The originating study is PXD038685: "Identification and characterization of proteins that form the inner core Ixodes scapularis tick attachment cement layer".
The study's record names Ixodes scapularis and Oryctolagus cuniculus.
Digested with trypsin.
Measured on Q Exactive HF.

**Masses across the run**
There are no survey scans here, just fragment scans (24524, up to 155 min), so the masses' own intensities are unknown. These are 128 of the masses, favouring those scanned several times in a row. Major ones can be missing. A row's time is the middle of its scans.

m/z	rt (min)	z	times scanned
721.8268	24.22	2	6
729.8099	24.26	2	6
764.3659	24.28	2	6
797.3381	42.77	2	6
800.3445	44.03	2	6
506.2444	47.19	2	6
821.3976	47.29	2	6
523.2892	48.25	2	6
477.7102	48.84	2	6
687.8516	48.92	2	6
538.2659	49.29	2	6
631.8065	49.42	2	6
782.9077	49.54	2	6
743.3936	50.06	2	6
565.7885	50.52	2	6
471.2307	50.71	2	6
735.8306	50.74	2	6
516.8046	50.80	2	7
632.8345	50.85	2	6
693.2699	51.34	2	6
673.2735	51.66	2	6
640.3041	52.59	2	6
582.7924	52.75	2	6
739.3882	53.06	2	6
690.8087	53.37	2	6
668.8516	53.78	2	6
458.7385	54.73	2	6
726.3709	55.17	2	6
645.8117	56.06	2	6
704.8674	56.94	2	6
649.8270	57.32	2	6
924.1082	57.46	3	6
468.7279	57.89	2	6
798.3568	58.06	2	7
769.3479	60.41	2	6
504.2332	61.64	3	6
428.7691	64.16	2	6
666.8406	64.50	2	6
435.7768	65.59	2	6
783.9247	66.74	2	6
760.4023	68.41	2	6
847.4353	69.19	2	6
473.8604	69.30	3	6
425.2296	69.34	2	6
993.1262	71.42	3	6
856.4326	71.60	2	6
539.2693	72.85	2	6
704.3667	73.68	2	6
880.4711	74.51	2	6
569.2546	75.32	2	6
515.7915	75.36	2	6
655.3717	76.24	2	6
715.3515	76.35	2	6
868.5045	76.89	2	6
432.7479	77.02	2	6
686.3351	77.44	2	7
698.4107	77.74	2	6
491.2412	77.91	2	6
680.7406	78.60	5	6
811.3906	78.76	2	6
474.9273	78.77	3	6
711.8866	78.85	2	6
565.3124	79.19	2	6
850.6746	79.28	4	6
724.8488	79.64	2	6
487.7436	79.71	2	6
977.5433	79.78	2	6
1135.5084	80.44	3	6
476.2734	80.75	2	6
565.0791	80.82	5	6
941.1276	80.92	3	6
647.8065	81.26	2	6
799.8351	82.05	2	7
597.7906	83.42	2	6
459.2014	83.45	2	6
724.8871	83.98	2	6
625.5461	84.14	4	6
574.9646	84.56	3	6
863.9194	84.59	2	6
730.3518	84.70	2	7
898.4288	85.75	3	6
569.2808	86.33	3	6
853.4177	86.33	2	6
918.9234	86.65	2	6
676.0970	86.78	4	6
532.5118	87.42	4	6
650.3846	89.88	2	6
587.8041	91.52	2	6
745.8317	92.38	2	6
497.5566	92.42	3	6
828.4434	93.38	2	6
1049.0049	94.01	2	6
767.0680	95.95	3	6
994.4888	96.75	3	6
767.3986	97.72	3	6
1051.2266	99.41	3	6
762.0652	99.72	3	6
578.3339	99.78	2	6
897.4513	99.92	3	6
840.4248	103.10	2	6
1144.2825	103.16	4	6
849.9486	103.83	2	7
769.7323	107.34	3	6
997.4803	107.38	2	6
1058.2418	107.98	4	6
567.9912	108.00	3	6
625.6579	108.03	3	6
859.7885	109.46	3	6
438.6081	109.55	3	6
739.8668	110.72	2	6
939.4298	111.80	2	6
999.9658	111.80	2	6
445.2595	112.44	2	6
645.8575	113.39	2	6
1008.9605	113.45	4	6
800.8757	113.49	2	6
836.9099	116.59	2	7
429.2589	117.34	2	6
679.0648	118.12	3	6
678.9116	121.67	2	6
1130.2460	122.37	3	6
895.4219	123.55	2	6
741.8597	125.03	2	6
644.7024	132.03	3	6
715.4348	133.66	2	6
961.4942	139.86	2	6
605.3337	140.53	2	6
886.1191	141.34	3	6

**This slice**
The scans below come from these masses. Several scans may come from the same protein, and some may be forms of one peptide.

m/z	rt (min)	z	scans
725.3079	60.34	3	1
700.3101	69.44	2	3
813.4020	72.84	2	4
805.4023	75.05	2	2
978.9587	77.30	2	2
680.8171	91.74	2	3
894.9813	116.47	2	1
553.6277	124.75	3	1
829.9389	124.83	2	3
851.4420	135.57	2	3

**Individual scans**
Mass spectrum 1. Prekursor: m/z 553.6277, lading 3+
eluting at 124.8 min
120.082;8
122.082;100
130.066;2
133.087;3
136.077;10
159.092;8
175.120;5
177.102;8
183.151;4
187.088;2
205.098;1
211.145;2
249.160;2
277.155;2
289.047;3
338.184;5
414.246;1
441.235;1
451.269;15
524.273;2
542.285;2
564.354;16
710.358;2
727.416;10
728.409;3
Annotation: 175.120 (y1 +R) | 338.184 (y2 +Y) | 451.269 (y3 +L) | 564.354 (y4 +I) | 727.416 (y5 +Y) | 205.098 (b2 +GF) | 187.088 (b2-H2O) | 177.102 (a2) | 183.151 (internal-PL-CO) | 211.145 (internal-PL) | 249.160 (internal-YI-CO) | 277.155 (internal-YI) | 441.235 (internal-PLTE) | 542.285 (internal-PLTET) | 120.082 (immonium F) | 136.077 (immonium Y) | 159.092 (immonium W)
Putative IDs: {"GFPLTETWYILYR": "99%"}
Source protein: Salivary lipocalin (IscW_ISCW003336, B7PAK0)

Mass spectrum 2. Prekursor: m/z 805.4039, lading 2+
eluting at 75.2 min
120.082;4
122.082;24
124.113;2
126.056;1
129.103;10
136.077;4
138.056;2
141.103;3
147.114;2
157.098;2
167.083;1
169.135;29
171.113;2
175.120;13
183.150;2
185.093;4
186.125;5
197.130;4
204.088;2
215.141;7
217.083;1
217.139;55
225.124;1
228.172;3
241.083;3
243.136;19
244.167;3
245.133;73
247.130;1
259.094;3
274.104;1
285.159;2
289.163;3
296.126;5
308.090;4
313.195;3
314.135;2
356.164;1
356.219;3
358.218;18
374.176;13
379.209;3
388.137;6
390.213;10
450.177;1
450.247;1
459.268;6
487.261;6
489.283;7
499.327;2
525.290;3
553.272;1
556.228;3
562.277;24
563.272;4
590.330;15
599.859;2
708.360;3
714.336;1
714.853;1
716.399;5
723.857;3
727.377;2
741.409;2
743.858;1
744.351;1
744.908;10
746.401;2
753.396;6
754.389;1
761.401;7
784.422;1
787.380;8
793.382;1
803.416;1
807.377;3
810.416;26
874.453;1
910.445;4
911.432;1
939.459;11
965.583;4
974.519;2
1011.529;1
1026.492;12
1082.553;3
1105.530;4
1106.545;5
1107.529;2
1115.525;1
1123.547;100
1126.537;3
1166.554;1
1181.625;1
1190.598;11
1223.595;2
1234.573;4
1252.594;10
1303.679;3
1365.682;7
Annotation: 175.120 (y1 +R) | 289.163 (y2 +N) | 390.213 (y3 +T) | 489.283 (y4 +V) | 590.330 (y5 +T) | 753.396 (y6 +Y) | 810.416 (y7 +G) | 939.459 (y8 +E) | 1026.492 (y9 +S) | 1123.547 (y10 +P) | 562.277 (y10(2+)) | 1252.594 (y11 +E) | 1365.682 (y12 +L) | 245.133 (b2 +IM) | 358.218 (b3 +L) | 487.261 (b4 +E) | 793.382 (y7-NH3) | 1105.530 (y10-H2O) | 553.272 (y10-H2O(2+)) | 1234.573 (y11-H2O) | 217.139 (a2) | 459.268 (a4) | 157.098 (internal-PS-CO) | 167.083 (internal-PS-H2O) | 185.093 (internal-PS) | 215.141 (internal-LE-CO) | 217.083 (internal-SE) | 225.124 (internal-LE-H2O) | 243.136 (internal-LE) | 274.104 (internal-SEG) | 296.126 (internal-EPS-H2O) | 314.135 (internal-EPS) | 356.164 (internal-MLE-H2O) | 374.176 (internal-MLE) | 136.077 (immonium Y)
Putative IDs: {"IMLEPSEGYTVTNR": "99%"}
Source protein: Salivary lipocalin (IscW_ISCW003336, B7PAK0)

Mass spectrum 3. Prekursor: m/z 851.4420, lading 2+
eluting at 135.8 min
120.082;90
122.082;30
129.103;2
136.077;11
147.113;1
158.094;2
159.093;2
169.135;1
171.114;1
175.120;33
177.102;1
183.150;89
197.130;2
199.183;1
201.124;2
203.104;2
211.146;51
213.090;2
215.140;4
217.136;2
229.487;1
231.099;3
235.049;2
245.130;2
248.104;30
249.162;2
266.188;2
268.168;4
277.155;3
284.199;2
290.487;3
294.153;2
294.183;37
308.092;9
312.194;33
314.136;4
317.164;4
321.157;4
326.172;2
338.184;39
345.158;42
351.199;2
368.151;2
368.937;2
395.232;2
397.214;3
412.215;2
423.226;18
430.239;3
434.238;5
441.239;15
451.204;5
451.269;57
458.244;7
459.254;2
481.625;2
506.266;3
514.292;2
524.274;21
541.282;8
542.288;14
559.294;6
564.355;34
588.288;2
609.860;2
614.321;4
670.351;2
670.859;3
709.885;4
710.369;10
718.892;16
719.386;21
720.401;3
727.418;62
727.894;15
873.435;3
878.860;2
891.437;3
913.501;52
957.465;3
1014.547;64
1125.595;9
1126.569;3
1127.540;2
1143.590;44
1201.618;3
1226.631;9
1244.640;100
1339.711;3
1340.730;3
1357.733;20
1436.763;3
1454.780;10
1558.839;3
Relative to scan 1, this peptide measures about 43.01 Da heavier. Recurring here: that scan's y1, y2, y3, y4 and y5. Shifted by that mass: scan 1's b2 to 248.104.
Annotation: 175.120 (y1 +R) | 338.184 (y2 +Y) | 451.269 (y3 +L) | 564.355 (y4 +I) | 727.418 (y5 +Y) | 913.501 (y6 +W) | 1014.547 (y7 +T) | 1143.590 (y8 +E) | 1244.640 (y9 +T) | 1357.733 (y10 +L) | 1454.780 (y11 +P) | 727.894 (y11(2+)) | 248.104 (b2 +(+43.01)-GF) | 345.158 (b3 +P) | 458.244 (b4 +L) | 559.294 (b5 +T) | 158.094 (y1-NH3) | 321.157 (y2-NH3) | 434.238 (y3-NH3) | 1126.569 (y8-NH3) | 1226.631 (y9-H2O) | 1339.711 (y10-H2O) | 670.859 (y10-NH3(2+)) | 1436.763 (y11-H2O) | 718.892 (y11-H2O(2+)) | 719.386 (y11-NH3(2+)) | 541.282 (b5-H2O) | 317.164 (a3) | 183.150 (internal-PL-CO) | 197.130 (internal-LT-H2O) | 203.104 (internal-TE-CO) | 211.146 (internal-PL) | 213.090 (internal-TE-H2O) | 215.140 (internal-LT) | 217.136 (internal-FP-CO) | 231.099 (internal-TE) | 245.130 (internal-FP) | 249.162 (internal-YI-CO) | 277.155 (internal-YI) | 294.183 (internal-PLT-H2O) | 312.194 (internal-PLT) | 441.239 (internal-PLTE) | 451.204 (internal-TWY) | 542.288 (internal-PLTET) | 120.082 (immonium F) | 136.077 (immonium Y) | 159.093 (immonium W)
Putative IDs: {"(+43.01)-GFPLTETWYILYR": "90%"}
Source protein: Salivary lipocalin (IscW_ISCW003336, B7PAK0)

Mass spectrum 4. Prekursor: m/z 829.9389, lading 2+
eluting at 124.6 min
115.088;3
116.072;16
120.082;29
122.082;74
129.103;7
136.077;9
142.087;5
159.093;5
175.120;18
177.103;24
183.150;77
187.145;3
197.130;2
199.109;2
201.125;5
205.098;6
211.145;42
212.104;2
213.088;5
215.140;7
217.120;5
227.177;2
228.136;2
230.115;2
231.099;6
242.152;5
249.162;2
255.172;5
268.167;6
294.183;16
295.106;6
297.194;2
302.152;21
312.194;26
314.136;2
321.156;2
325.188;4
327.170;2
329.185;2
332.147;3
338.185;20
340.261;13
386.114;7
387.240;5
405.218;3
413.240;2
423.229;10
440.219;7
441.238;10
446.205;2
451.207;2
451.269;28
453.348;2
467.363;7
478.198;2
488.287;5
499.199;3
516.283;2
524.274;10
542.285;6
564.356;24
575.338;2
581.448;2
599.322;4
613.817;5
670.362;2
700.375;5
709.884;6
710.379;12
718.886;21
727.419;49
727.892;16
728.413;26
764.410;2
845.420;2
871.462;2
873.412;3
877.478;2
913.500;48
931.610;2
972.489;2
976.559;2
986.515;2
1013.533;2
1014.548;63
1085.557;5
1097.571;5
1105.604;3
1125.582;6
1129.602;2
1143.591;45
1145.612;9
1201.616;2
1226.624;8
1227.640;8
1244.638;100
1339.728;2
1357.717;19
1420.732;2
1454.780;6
Same neutral mass as scan 1, in a different charge state and at about the same time. Shared peaks include that scan's b2, y1, y2, y3, y4 and y5.
Annotation: 175.120 (y1 +R) | 338.185 (y2 +Y) | 451.269 (y3 +L) | 564.356 (y4 +I) | 727.419 (y5 +Y) | 913.500 (y6 +W) | 1014.548 (y7 +T) | 1143.591 (y8 +E) | 1244.638 (y9 +T) | 1357.717 (y10 +L) | 1454.780 (y11 +P) | 727.892 (y11(2+)) | 205.098 (b2 +GF) | 302.152 (b3 +P) | 516.283 (b5 +LT) | 321.156 (y2-NH3) | 1125.582 (y8-H2O) | 1226.624 (y9-H2O) | 613.817 (y9-H2O(2+)) | 670.362 (y10-H2O(2+)) | 718.886 (y11-H2O(2+)) | 177.103 (a2) | 488.287 (a5) | 183.150 (internal-PL-CO) | 187.145 (internal-LT-CO) | 197.130 (internal-LT-H2O) | 211.145 (internal-PL) | 213.088 (internal-TE-H2O) | 215.140 (internal-LT) | 227.177 (internal-IL) | 231.099 (internal-TE) | 294.183 (internal-PLT-H2O) | 312.194 (internal-PLT) | 314.136 (internal-TET-H2O) | 332.147 (internal-TET) | 441.238 (internal-PLTE) | 542.285 (internal-PLTET) | 120.082 (immonium F) | 136.077 (immonium Y) | 159.093 (immonium W)
Putative IDs: {"GFPLTETWYILYR": "99%"}
Source protein: Salivary lipocalin (IscW_ISCW003336, B7PAK0)

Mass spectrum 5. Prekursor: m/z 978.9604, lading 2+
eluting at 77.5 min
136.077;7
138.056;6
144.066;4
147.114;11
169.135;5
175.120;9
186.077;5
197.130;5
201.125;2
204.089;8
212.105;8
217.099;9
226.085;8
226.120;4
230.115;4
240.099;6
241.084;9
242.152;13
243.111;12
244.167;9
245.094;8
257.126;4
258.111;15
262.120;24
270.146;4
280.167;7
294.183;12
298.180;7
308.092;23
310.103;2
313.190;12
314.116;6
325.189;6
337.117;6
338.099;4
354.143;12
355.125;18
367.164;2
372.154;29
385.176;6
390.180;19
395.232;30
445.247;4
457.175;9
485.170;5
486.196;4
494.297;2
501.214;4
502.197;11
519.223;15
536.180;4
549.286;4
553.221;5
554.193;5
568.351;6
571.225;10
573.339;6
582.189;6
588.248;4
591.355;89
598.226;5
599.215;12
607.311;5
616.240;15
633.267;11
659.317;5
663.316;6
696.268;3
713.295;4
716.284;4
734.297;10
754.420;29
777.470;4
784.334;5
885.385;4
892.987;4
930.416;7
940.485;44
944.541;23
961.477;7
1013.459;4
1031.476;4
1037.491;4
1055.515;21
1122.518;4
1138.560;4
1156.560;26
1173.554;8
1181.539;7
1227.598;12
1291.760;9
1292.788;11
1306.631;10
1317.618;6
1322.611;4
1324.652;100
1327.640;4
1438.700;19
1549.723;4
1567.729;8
Annotation: 147.114 (y1 +K) | 294.183 (y2 +F) | 395.232 (y3 +T) | 494.297 (y4 +V) | 591.355 (y5 +P) | 754.420 (y6 +Y) | 940.485 (y8 +GE) | 1055.515 (y9 +D) | 1156.560 (y10 +T) | 1227.598 (y11 +A) | 1324.652 (y12 +P) | 1438.700 (y13 +N) | 1567.729 (y14 +E) | 262.120 (b2 +FN) | 390.180 (b3 +Q) | 519.223 (b4 +E) | 633.267 (b5 +N) | 573.339 (y5-H2O) | 1138.560 (y10-H2O) | 1306.631 (y12-H2O) | 1549.723 (y14-H2O) | 245.094 (b2-NH3) | 501.214 (b4-H2O) | 502.197 (b4-NH3) | 616.240 (b5-NH3) | 713.295 (b6-NH3) | 784.334 (b7-NH3) | 885.385 (b8-NH3) | 169.135 (internal-PV-CO) | 197.130 (internal-PV) | 201.125 (internal-VT) | 212.105 (internal-NP) | 230.115 (internal-QE-CO) | 240.099 (internal-QE-H2O) | 243.111 (internal-NQ) | 258.111 (internal-QE) | 270.146 (internal-PAT) | 280.167 (internal-PVT-H2O) | 298.180 (internal-PVT) | 354.143 (internal-NQE-H2O) | 372.154 (internal-NQE) | 385.176 (internal-PATD) | 445.247 (internal-PVTF) | 486.196 (internal-NQEN) | 136.077 (immonium Y)
Putative IDs: {"FNQENPATDGEYPVTFK": "99%"}
Source protein: Salivary lipocalin (IscW_ISCW003336, B7PAK0)

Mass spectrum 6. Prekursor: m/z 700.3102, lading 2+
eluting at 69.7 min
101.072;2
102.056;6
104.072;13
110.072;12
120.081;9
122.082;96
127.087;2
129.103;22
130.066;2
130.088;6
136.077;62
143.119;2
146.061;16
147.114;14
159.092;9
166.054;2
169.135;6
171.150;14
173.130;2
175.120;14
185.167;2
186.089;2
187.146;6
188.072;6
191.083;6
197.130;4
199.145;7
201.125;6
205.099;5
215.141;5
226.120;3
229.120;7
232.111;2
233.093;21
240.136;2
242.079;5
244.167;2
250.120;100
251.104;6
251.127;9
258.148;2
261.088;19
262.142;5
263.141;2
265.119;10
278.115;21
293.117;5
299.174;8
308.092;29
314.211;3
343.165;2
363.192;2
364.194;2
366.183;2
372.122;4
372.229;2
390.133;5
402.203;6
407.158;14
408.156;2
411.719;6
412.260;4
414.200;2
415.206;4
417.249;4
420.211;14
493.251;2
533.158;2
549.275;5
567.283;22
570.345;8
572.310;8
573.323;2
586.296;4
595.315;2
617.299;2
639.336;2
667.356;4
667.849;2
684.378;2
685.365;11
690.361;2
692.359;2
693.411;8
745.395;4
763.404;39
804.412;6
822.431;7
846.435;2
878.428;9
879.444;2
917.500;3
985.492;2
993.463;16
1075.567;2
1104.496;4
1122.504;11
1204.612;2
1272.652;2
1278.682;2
Annotation: 147.114 (y1 +K) | 262.142 (y2 +D) | 363.192 (y3 +T) | 420.211 (y4 +G) | 567.283 (y5 +F) | 763.404 (y7 +PV) | 878.428 (y8 +D) | 993.463 (y9 +D) | 1122.504 (y10 +E) | 278.115 (b2 +NY) | 407.158 (b3 +E) | 129.103 (y1-H2O) | 130.088 (y1-NH3) | 402.203 (y4-H2O) | 549.275 (y5-H2O) | 745.395 (y7-H2O) | 1104.496 (y10-H2O) | 261.088 (b2-NH3) | 390.133 (b3-NH3) | 250.120 (a2) | 169.135 (internal-PV-CO) | 197.130 (internal-PV) | 205.099 (internal-FG) | 265.119 (internal-YE-CO) | 293.117 (internal-YE) | 617.299 (internal-PVFGTD) | 102.056 (immonium E) | 120.081 (immonium F) | 136.077 (immonium Y)
Putative IDs: {"NYEDDPVFGTDK": "99%"}
Source protein: Salivary lipocalin (IscW_ISCW003336, B7PAK0)

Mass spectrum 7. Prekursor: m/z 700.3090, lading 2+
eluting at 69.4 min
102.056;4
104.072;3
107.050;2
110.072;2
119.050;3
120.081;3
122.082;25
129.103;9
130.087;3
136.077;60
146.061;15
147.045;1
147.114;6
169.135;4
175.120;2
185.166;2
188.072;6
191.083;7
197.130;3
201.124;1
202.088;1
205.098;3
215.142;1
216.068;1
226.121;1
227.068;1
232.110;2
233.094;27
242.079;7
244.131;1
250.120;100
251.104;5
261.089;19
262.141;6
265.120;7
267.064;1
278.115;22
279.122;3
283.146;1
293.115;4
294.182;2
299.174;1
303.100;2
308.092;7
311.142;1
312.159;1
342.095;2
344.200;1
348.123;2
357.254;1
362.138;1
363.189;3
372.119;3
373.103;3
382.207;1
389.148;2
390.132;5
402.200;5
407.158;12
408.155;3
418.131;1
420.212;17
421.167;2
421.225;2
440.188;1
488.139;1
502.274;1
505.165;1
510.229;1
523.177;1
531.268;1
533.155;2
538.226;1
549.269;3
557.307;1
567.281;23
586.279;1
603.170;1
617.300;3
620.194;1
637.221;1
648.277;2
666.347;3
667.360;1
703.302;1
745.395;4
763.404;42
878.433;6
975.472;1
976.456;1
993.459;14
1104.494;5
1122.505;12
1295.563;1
The same precursor as scan 6 and at about the same time. The peaks in common include scan 6's y2, y3, y4, y5, y7, y8, y9 and y10.
Annotation: 147.114 (y1 +K) | 262.141 (y2 +D) | 363.189 (y3 +T) | 420.212 (y4 +G) | 567.281 (y5 +F) | 666.347 (y6 +V) | 763.404 (y7 +P) | 382.207 (y7(2+)) | 878.433 (y8 +D) | 993.459 (y9 +D) | 1122.505 (y10 +E) | 278.115 (b2 +NY) | 407.158 (b3 +E) | 637.221 (b5 +DD) | 129.103 (y1-H2O) | 130.087 (y1-NH3) | 244.131 (y2-H2O) | 402.200 (y4-H2O) | 549.269 (y5-H2O) | 745.395 (y7-H2O) | 1104.494 (y10-H2O) | 261.089 (b2-NH3) | 389.148 (b3-H2O) | 390.132 (b3-NH3) | 505.165 (b4-NH3) | 620.194 (b5-NH3) | 250.120 (a2) | 169.135 (internal-PV-CO) | 197.130 (internal-PV) | 205.098 (internal-FG) | 265.120 (internal-YE-CO) | 293.115 (internal-YE) | 312.159 (internal-DPV) | 344.200 (internal-PVF) | 617.300 (internal-PVFGTD) | 102.056 (immonium E) | 120.081 (immonium F) | 136.077 (immonium Y)
Putative IDs: {"NYEDDPVFGTDK": "99%"}
Source protein: Salivary lipocalin (IscW_ISCW003336, B7PAK0)

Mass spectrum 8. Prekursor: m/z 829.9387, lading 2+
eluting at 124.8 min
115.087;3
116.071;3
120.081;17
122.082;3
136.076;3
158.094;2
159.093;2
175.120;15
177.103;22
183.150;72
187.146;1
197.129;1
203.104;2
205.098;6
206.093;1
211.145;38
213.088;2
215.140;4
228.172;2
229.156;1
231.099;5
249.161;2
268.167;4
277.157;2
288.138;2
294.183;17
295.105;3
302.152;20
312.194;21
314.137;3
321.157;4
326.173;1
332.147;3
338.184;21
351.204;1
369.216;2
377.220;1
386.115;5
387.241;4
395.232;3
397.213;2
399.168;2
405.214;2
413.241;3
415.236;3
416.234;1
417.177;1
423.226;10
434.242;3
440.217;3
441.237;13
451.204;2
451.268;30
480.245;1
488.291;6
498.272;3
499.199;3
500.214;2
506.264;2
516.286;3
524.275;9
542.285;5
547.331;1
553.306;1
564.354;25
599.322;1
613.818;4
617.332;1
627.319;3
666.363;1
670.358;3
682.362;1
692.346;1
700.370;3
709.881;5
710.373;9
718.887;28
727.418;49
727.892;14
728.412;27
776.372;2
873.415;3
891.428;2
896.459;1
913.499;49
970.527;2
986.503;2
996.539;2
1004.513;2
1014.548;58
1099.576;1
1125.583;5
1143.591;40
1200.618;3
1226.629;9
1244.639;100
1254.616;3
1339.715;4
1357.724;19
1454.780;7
Same precursor as scan 4 and at about the same time. Recurring here: scan 4's y5, y6, y7, y8, y9, y10, y11 and y11(2+).
Annotation: 175.120 (y1 +R) | 338.184 (y2 +Y) | 451.268 (y3 +L) | 564.354 (y4 +I) | 727.418 (y5 +Y) | 913.499 (y6 +W) | 1014.548 (y7 +T) | 1143.591 (y8 +E) | 1244.639 (y9 +T) | 1357.724 (y10 +L) | 1454.780 (y11 +P) | 727.892 (y11(2+)) | 205.098 (b2 +GF) | 302.152 (b3 +P) | 415.236 (b4 +L) | 516.286 (b5 +T) | 158.094 (y1-NH3) | 321.157 (y2-NH3) | 434.242 (y3-NH3) | 547.331 (y4-NH3) | 996.539 (y7-H2O) | 1125.583 (y8-H2O) | 1226.629 (y9-H2O) | 613.818 (y9-H2O(2+)) | 1339.715 (y10-H2O) | 670.358 (y10-H2O(2+)) | 718.887 (y11-H2O(2+)) | 498.272 (b5-H2O) | 627.319 (b6-H2O) | 177.103 (a2) | 387.241 (a4) | 488.291 (a5) | 183.150 (internal-PL-CO) | 187.146 (internal-LT-CO) | 197.129 (internal-LT-H2O) | 203.104 (internal-TE-CO) | 211.145 (internal-PL) | 213.088 (internal-TE-H2O) | 215.140 (internal-LT) | 231.099 (internal-TE) | 249.161 (internal-YI-CO) | 277.157 (internal-YI) | 288.138 (internal-TW) | 294.183 (internal-PLT-H2O) | 312.194 (internal-PLT) | 314.137 (internal-TET-H2O) | 332.147 (internal-TET) | 399.168 (internal-ETW-H2O) | 417.177 (internal-ETW) | 441.237 (internal-PLTE) | 451.204 (internal-TWY) | 542.285 (internal-PLTET) | 553.306 (internal-YILY) | 120.081 (immonium F) | 136.076 (immonium Y) | 159.093 (immonium W)
Putative IDs: {"GFPLTETWYILYR": "99%"}
Source protein: Salivary lipocalin (IscW_ISCW003336, B7PAK0)

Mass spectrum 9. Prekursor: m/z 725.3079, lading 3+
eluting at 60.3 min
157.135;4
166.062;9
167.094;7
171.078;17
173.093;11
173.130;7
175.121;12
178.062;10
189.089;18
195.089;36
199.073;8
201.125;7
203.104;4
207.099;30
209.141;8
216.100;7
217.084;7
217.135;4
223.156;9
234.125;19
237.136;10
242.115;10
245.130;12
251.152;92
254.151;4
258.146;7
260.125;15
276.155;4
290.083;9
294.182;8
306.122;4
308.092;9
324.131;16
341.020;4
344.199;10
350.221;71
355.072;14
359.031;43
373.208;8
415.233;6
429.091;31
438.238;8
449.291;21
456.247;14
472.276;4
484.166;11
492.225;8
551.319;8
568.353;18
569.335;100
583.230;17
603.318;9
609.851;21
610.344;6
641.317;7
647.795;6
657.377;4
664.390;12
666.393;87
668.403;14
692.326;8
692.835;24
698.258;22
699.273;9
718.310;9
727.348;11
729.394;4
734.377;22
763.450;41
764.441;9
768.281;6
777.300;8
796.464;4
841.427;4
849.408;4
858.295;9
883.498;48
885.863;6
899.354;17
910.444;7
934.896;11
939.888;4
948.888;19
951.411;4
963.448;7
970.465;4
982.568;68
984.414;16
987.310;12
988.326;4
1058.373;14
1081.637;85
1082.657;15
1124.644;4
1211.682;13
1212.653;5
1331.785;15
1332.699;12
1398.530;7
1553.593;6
Annotation: none
Putative IDs: unknown

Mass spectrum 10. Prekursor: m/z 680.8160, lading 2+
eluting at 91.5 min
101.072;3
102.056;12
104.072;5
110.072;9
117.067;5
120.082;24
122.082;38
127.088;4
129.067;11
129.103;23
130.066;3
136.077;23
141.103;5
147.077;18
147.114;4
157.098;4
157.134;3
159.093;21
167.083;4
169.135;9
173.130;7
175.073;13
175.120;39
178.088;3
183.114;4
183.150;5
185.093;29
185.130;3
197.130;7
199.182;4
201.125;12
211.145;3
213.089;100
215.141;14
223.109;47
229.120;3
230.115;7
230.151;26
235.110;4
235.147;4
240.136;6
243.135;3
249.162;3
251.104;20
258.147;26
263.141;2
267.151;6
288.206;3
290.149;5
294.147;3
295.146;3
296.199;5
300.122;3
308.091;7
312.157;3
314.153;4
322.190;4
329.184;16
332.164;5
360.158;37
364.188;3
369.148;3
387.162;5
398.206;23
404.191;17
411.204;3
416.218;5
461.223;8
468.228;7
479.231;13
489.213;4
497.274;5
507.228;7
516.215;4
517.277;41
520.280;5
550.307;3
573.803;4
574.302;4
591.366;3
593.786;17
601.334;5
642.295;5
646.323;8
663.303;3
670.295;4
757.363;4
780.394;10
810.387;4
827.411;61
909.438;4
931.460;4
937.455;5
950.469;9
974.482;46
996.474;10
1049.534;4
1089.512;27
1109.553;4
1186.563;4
Annotation: 175.120 (y1 +R) | 290.149 (y2 +D) | 404.191 (y3 +N) | 517.277 (y4 +L) | 827.411 (y6 +FY) | 974.482 (y7 +F) | 1089.512 (y8 +D) | 1186.563 (y9 +P) | 593.786 (y9(2+)) | 175.073 (b2 +SS) | 387.162 (y3-NH3) | 332.164 (y5-NH3(2+)) | 810.387 (y6-NH3) | 479.231 (y7-NH3(2+)) | 516.215 (b5-H2O) | 147.077 (a2) | 300.122 (internal-SPD) | 360.158 (internal-PDF) | 507.228 (internal-PDFF) | 670.295 (internal-PDFFY) | 120.082 (immonium F) | 136.077 (immonium Y)
Putative IDs: {"SSPDFFYLNDR": "99%"}
Source protein: Cuticular protein, putative (8051791, B7PLC8)
Likely also present: SYLSETEEVFR (2+, m/z 680.33): 251.104 (b2) | 322.190 (y2) | 364.188 (b3) | 550.307 (y4) | 780.394 (y6) | 909.438 (y7) | 996.474 (y8) | 1109.553 (y9)

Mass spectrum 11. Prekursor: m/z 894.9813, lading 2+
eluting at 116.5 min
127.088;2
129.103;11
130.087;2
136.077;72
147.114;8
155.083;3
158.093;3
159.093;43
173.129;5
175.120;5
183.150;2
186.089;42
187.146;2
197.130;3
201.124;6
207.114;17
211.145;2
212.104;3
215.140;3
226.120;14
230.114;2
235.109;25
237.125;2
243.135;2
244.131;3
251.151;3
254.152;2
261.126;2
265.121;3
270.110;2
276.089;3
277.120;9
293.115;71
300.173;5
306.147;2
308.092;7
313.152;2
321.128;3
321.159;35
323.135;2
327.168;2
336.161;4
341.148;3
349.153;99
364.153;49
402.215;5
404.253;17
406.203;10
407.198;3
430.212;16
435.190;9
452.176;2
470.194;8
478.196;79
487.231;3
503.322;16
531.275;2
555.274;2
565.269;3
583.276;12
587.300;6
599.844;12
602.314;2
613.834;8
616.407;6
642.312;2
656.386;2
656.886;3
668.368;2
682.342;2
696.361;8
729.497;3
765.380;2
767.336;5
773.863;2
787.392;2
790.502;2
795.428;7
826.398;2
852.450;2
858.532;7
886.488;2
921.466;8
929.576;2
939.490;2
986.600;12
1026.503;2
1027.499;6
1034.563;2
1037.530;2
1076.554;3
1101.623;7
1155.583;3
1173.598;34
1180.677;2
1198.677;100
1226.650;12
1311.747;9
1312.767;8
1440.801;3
Annotation: 147.114 (y1 +K) | 404.253 (y4 +GSI) | 503.322 (y5 +V) | 616.407 (y6 +I) | 729.497 (y7 +L) | 858.532 (y8 +E) | 929.576 (y9 +A) | 986.600 (y10 +G) | 1101.623 (y11 +D) | 1198.677 (y12 +P) | 599.844 (y12(2+)) | 656.386 (y13(2+) +L) | 1440.801 (y14 +E) | 186.089 (b2 +(+43.01)-AA) | 349.153 (b3 +Y) | 478.196 (b4 +E) | 129.103 (y1-H2O) | 130.087 (y1-NH3) | 158.093 (a2) | 321.159 (a3) | 173.129 (internal-SI-CO) | 183.150 (internal-LP-CO) | 201.124 (internal-SI) | 207.114 (internal-AY-CO) | 211.145 (internal-LP) | 215.140 (internal-EL-CO) | 226.120 (internal-VGS-H2O) | 235.109 (internal-AY) | 243.135 (internal-EL) | 244.131 (internal-VGS) | 265.121 (internal-YE-CO) | 270.110 (internal-PDG) | 293.115 (internal-YE) | 341.148 (internal-PDGA) | 364.153 (internal-AYE) | 406.203 (internal-YEL) | 470.194 (internal-PDGAE) | 583.276 (internal-PDGAEL) | 136.077 (immonium Y) | 656.886 (y13(2+)+i)
Putative IDs: {"(+43.01)-AAYELPDGAELIVGSIK": "90%"}
Source protein: Cuticular protein, putative (8051791, B7PLC8)

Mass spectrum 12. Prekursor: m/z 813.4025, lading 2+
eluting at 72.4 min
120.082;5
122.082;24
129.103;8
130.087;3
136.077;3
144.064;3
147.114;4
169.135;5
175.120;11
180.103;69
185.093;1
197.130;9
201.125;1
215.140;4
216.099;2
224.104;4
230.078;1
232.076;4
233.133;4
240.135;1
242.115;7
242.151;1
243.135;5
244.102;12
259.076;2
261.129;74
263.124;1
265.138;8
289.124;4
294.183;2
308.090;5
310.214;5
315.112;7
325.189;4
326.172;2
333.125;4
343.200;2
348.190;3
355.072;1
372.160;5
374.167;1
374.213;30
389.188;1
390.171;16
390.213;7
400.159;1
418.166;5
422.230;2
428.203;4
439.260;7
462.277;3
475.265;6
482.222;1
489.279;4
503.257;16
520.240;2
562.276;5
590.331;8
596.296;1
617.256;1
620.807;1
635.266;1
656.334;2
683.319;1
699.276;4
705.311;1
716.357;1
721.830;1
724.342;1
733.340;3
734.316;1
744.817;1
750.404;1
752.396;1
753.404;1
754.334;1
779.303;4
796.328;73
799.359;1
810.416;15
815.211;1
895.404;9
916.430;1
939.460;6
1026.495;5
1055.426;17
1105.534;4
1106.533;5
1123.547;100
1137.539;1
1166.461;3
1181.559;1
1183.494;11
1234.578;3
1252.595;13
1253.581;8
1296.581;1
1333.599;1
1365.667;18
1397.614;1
Compared with scan 2, this peptide measures about 16.00 Da heavier. Shared peaks include scan 2's y5, y7, y8, y9, y10, y10(2+), y11 and y12. Moved by the same mass: that scan's b2 to 261.129, b3 to 374.213, b4 to 503.257.
Annotation: 175.120 (y1 +R) | 390.213 (y3 +TN) | 489.279 (y4 +V) | 590.331 (y5 +T) | 810.416 (y7 +GY) | 939.460 (y8 +E) | 1026.495 (y9 +S) | 1123.547 (y10 +P) | 562.276 (y10(2+)) | 1252.595 (y11 +E) | 1365.667 (y12 +L) | 261.129 (b2 +IM(+15.99)) | 374.213 (b3 +L) | 503.257 (b4 +E) | 1105.534 (y10-H2O) | 1234.578 (y11-H2O) | 197.130 (b2-CH4SO) | 310.214 (b3-CH4SO) | 439.260 (b4-CH4SO) | 233.133 (a2) | 475.265 (a4) | 185.093 (internal-PS) | 201.125 (internal-TV) | 215.140 (internal-LE-CO) | 216.099 (internal-TN) | 243.135 (internal-LE) | 372.160 (internal-M(+15.99)LE-H2O) | 390.171 (internal-M(+15.99)LE) | 136.077 (immonium Y) | 1106.533 (y10-H2O+i)
Putative IDs: {"IM(+15.99)LEPSEGYTVTNR": "99%"}
Source protein: Salivary lipocalin (IscW_ISCW003336, B7PAK0)

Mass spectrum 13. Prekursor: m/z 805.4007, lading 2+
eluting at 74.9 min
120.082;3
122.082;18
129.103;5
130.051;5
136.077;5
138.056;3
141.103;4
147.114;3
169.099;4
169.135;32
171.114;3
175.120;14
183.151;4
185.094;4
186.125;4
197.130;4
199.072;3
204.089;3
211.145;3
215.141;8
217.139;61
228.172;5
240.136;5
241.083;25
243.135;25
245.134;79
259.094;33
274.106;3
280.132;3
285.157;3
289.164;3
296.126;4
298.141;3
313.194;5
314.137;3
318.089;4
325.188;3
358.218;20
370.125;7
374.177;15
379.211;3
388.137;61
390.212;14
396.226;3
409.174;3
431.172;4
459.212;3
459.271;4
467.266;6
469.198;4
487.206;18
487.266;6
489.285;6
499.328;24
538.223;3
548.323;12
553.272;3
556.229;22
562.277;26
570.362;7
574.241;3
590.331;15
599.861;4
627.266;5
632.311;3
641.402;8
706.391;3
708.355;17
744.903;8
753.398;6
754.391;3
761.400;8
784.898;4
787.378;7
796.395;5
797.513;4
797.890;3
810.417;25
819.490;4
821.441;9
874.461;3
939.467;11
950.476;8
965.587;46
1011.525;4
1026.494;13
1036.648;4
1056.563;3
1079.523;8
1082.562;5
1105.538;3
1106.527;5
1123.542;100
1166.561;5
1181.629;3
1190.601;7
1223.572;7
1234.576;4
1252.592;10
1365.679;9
Same precursor as scan 2 and at about the same time. The peaks in common include scan 2's y6, y7, y8, y9, y10, y10(2+), y11 and y12.
Annotation: 175.120 (y1 +R) | 289.164 (y2 +N) | 390.212 (y3 +T) | 489.285 (y4 +V) | 590.331 (y5 +T) | 753.398 (y6 +Y) | 810.417 (y7 +G) | 939.467 (y8 +E) | 1026.494 (y9 +S) | 1123.542 (y10 +P) | 562.277 (y10(2+)) | 1252.592 (y11 +E) | 1365.679 (y12 +L) | 245.134 (b2 +IM) | 358.218 (b3 +L) | 487.266 (b4 +E) | 1105.538 (y10-H2O) | 1106.527 (y10-NH3) | 553.272 (y10-H2O(2+)) | 1234.576 (y11-H2O) | 217.139 (a2) | 459.271 (a4) | 796.395 (precursor-H2O(2+)) | 185.094 (internal-PS) | 215.141 (internal-LE-CO) | 243.135 (internal-LE) | 274.106 (internal-SEG) | 296.126 (internal-EPS-H2O) | 314.137 (internal-EPS) | 374.177 (internal-MLE) | 136.077 (immonium Y)
Putative IDs: {"IMLEPSEGYTVTNR": "99%"}
Source protein: Salivary lipocalin (IscW_ISCW003336, B7PAK0)

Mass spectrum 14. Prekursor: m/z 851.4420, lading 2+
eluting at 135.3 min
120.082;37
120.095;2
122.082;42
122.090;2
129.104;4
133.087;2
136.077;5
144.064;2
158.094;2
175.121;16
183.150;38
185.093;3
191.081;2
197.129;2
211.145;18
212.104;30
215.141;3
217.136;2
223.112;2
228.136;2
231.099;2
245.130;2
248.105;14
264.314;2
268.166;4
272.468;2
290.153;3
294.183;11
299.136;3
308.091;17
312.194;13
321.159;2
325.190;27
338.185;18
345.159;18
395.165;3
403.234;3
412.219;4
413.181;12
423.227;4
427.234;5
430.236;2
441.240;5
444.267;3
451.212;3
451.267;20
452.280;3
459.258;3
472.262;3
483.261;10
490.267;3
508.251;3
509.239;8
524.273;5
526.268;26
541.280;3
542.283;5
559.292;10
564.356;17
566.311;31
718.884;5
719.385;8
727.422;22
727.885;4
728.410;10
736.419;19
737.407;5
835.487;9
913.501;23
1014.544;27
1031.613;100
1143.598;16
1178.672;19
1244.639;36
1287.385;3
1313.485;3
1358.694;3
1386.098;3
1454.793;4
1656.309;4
The same precursor as scan 3. Shared peaks include that scan's y4, y5, y6, y7, y8, y9, y11 and y11(2+).
Annotation: 175.121 (y1 +R) | 338.185 (y2 +Y) | 451.267 (y3 +L) | 564.356 (y4 +I) | 727.422 (y5 +Y) | 913.501 (y6 +W) | 1014.544 (y7 +T) | 1143.598 (y8 +E) | 1244.639 (y9 +T) | 1454.793 (y11 +PL) | 727.885 (y11(2+)) | 248.105 (b2 +(+43.01)-GF) | 345.159 (b3 +P) | 559.292 (b5 +LT) | 158.094 (y1-NH3) | 321.159 (y2-NH3) | 718.884 (y11-H2O(2+)) | 719.385 (y11-NH3(2+)) | 541.280 (b5-H2O) | 294.183 (internal-PLT-H2O) | 312.194 (internal-PLT) | 441.240 (internal-PLTE) | 542.283 (internal-PLTET) | 120.082 (immonium F) | 136.077 (immonium Y)
Putative IDs: {"(+43.01)-GFPLTETWYILYR": "85%"}
Source protein: Salivary lipocalin (IscW_ISCW003336, B7PAK0)

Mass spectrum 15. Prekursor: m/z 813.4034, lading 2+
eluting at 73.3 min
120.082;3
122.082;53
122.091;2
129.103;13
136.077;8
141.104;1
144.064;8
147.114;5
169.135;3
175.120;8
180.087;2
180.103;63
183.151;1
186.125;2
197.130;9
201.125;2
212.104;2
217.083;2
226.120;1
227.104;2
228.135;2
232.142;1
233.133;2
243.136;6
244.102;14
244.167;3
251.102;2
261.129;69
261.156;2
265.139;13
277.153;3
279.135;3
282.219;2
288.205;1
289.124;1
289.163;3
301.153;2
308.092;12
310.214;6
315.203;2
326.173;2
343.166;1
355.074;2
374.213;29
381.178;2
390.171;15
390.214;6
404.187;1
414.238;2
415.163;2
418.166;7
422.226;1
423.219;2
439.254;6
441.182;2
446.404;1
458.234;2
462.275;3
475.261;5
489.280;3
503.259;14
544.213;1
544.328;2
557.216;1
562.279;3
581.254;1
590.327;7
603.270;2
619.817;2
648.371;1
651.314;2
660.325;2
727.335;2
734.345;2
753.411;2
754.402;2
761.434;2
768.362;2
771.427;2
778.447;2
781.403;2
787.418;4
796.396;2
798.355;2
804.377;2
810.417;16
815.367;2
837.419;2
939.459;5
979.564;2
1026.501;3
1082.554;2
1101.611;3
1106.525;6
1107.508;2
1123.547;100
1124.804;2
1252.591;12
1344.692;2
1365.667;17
Same precursor as scan 12. Shared peaks include scan 12's y5, y7, y8, y9, y10, y10(2+), y11 and y12.
Annotation: 175.120 (y1 +R) | 289.163 (y2 +N) | 390.214 (y3 +T) | 489.280 (y4 +V) | 590.327 (y5 +T) | 810.417 (y7 +GY) | 939.459 (y8 +E) | 1026.501 (y9 +S) | 1123.547 (y10 +P) | 562.279 (y10(2+)) | 1252.591 (y11 +E) | 1365.667 (y12 +L) | 261.129 (b2 +IM(+15.99)) | 374.213 (b3 +L) | 503.259 (b4 +E) | 1106.525 (y10-NH3) | 197.130 (b2-CH4SO) | 310.214 (b3-CH4SO) | 233.133 (a2) | 475.261 (a4) | 781.403 (precursor-CH4SO(2+)) | 201.125 (internal-TV) | 217.083 (internal-SE) | 227.104 (internal-EP) | 243.136 (internal-LE) | 390.171 (internal-M(+15.99)LE) | 136.077 (immonium Y)
Putative IDs: {"IM(+15.99)LEPSEGYTVTNR": "99%"}
Source protein: Salivary lipocalin (IscW_ISCW003336, B7PAK0)

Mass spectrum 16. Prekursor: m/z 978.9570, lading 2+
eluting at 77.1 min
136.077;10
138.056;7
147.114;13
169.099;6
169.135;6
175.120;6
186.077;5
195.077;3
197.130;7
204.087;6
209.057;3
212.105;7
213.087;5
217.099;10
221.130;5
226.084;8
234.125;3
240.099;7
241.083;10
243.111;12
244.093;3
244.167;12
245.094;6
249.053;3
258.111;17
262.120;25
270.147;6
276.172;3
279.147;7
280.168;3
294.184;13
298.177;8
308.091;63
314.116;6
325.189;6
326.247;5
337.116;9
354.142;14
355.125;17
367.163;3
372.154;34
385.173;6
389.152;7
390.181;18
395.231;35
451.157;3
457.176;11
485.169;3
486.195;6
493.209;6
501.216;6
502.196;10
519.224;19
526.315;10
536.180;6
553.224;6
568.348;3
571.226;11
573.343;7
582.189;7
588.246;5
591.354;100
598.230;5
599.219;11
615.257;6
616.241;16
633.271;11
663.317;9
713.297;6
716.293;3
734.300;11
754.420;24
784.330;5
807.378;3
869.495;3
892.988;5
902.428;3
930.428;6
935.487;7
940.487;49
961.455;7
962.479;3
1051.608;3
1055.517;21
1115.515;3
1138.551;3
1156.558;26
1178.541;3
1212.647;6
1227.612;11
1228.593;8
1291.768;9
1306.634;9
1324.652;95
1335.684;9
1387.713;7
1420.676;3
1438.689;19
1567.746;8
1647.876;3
The same precursor as scan 5 and at about the same time. Shared peaks include scan 5's y5, y6, y8, y9, y10, y12, y13 and y14.
Annotation: 147.114 (y1 +K) | 294.184 (y2 +F) | 395.231 (y3 +T) | 591.354 (y5 +PV) | 754.420 (y6 +Y) | 940.487 (y8 +GE) | 1055.517 (y9 +D) | 1156.558 (y10 +T) | 1324.652 (y12 +PA) | 1438.689 (y13 +N) | 1567.746 (y14 +E) | 262.120 (b2 +FN) | 390.181 (b3 +Q) | 519.224 (b4 +E) | 633.271 (b5 +N) | 276.172 (y2-H2O) | 573.343 (y5-H2O) | 1138.551 (y10-H2O) | 1306.634 (y12-H2O) | 1420.676 (y13-H2O) | 245.094 (b2-NH3) | 501.216 (b4-H2O) | 502.196 (b4-NH3) | 615.257 (b5-H2O) | 616.241 (b5-NH3) | 713.297 (b6-NH3) | 784.330 (b7-NH3) | 234.125 (a2) | 169.099 (internal-PA) | 169.135 (internal-PV-CO) | 197.130 (internal-PV) | 212.105 (internal-NP) | 226.084 (internal-EN-H2O) | 240.099 (internal-QE-H2O) | 243.111 (internal-NQ) | 244.093 (internal-EN) | 258.111 (internal-QE) | 270.147 (internal-PAT) | 280.168 (internal-PVT-H2O) | 298.177 (internal-PVT) | 354.142 (internal-NQE-H2O) | 372.154 (internal-NQE) | 385.173 (internal-PATD) | 486.195 (internal-NQEN) | 136.077 (immonium Y)
Putative IDs: {"FNQENPATDGEYPVTFK": "99%"}
Source protein: Salivary lipocalin (IscW_ISCW003336, B7PAK0)

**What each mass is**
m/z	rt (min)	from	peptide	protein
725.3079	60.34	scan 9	unknown	-
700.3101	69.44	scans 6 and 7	NYEDDPVFGTDK	Salivary lipocalin (B7PAK0)
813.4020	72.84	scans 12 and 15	IM(+15.99)LEPSEGYTVTNR	Salivary lipocalin (B7PAK0)
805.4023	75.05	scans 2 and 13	IMLEPSEGYTVTNR	Salivary lipocalin (B7PAK0)
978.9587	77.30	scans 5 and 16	FNQENPATDGEYPVTFK	Salivary lipocalin (B7PAK0)
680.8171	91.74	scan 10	SSPDFFYLNDR	Cuticular protein, putative (B7PLC8)
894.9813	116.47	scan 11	(+43.01)-AAYELPDGAELIVGSIK	Cuticular protein, putative (B7PLC8)
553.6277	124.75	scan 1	GFPLTETWYILYR	Salivary lipocalin (B7PAK0)
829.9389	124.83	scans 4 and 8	GFPLTETWYILYR	Salivary lipocalin (B7PAK0)
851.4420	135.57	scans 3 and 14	(+43.01)-GFPLTETWYILYR	Salivary lipocalin (B7PAK0)

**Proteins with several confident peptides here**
- Scans 1, 2, 3, 4, 5, 6, 7, 8, 12, 13, 14, 15 and 16: 4 peptides of Salivary lipocalin (IscW_ISCW003336, B7PAK0). These scans cover residues 39-63, 67-83 and 95-108 of its 182 residues.
- Scans 10 and 11: 2 peptides of Cuticular protein, putative (8051791, B7PLC8). These scans cover residues 24-40 and 108-118 of its 148 residues.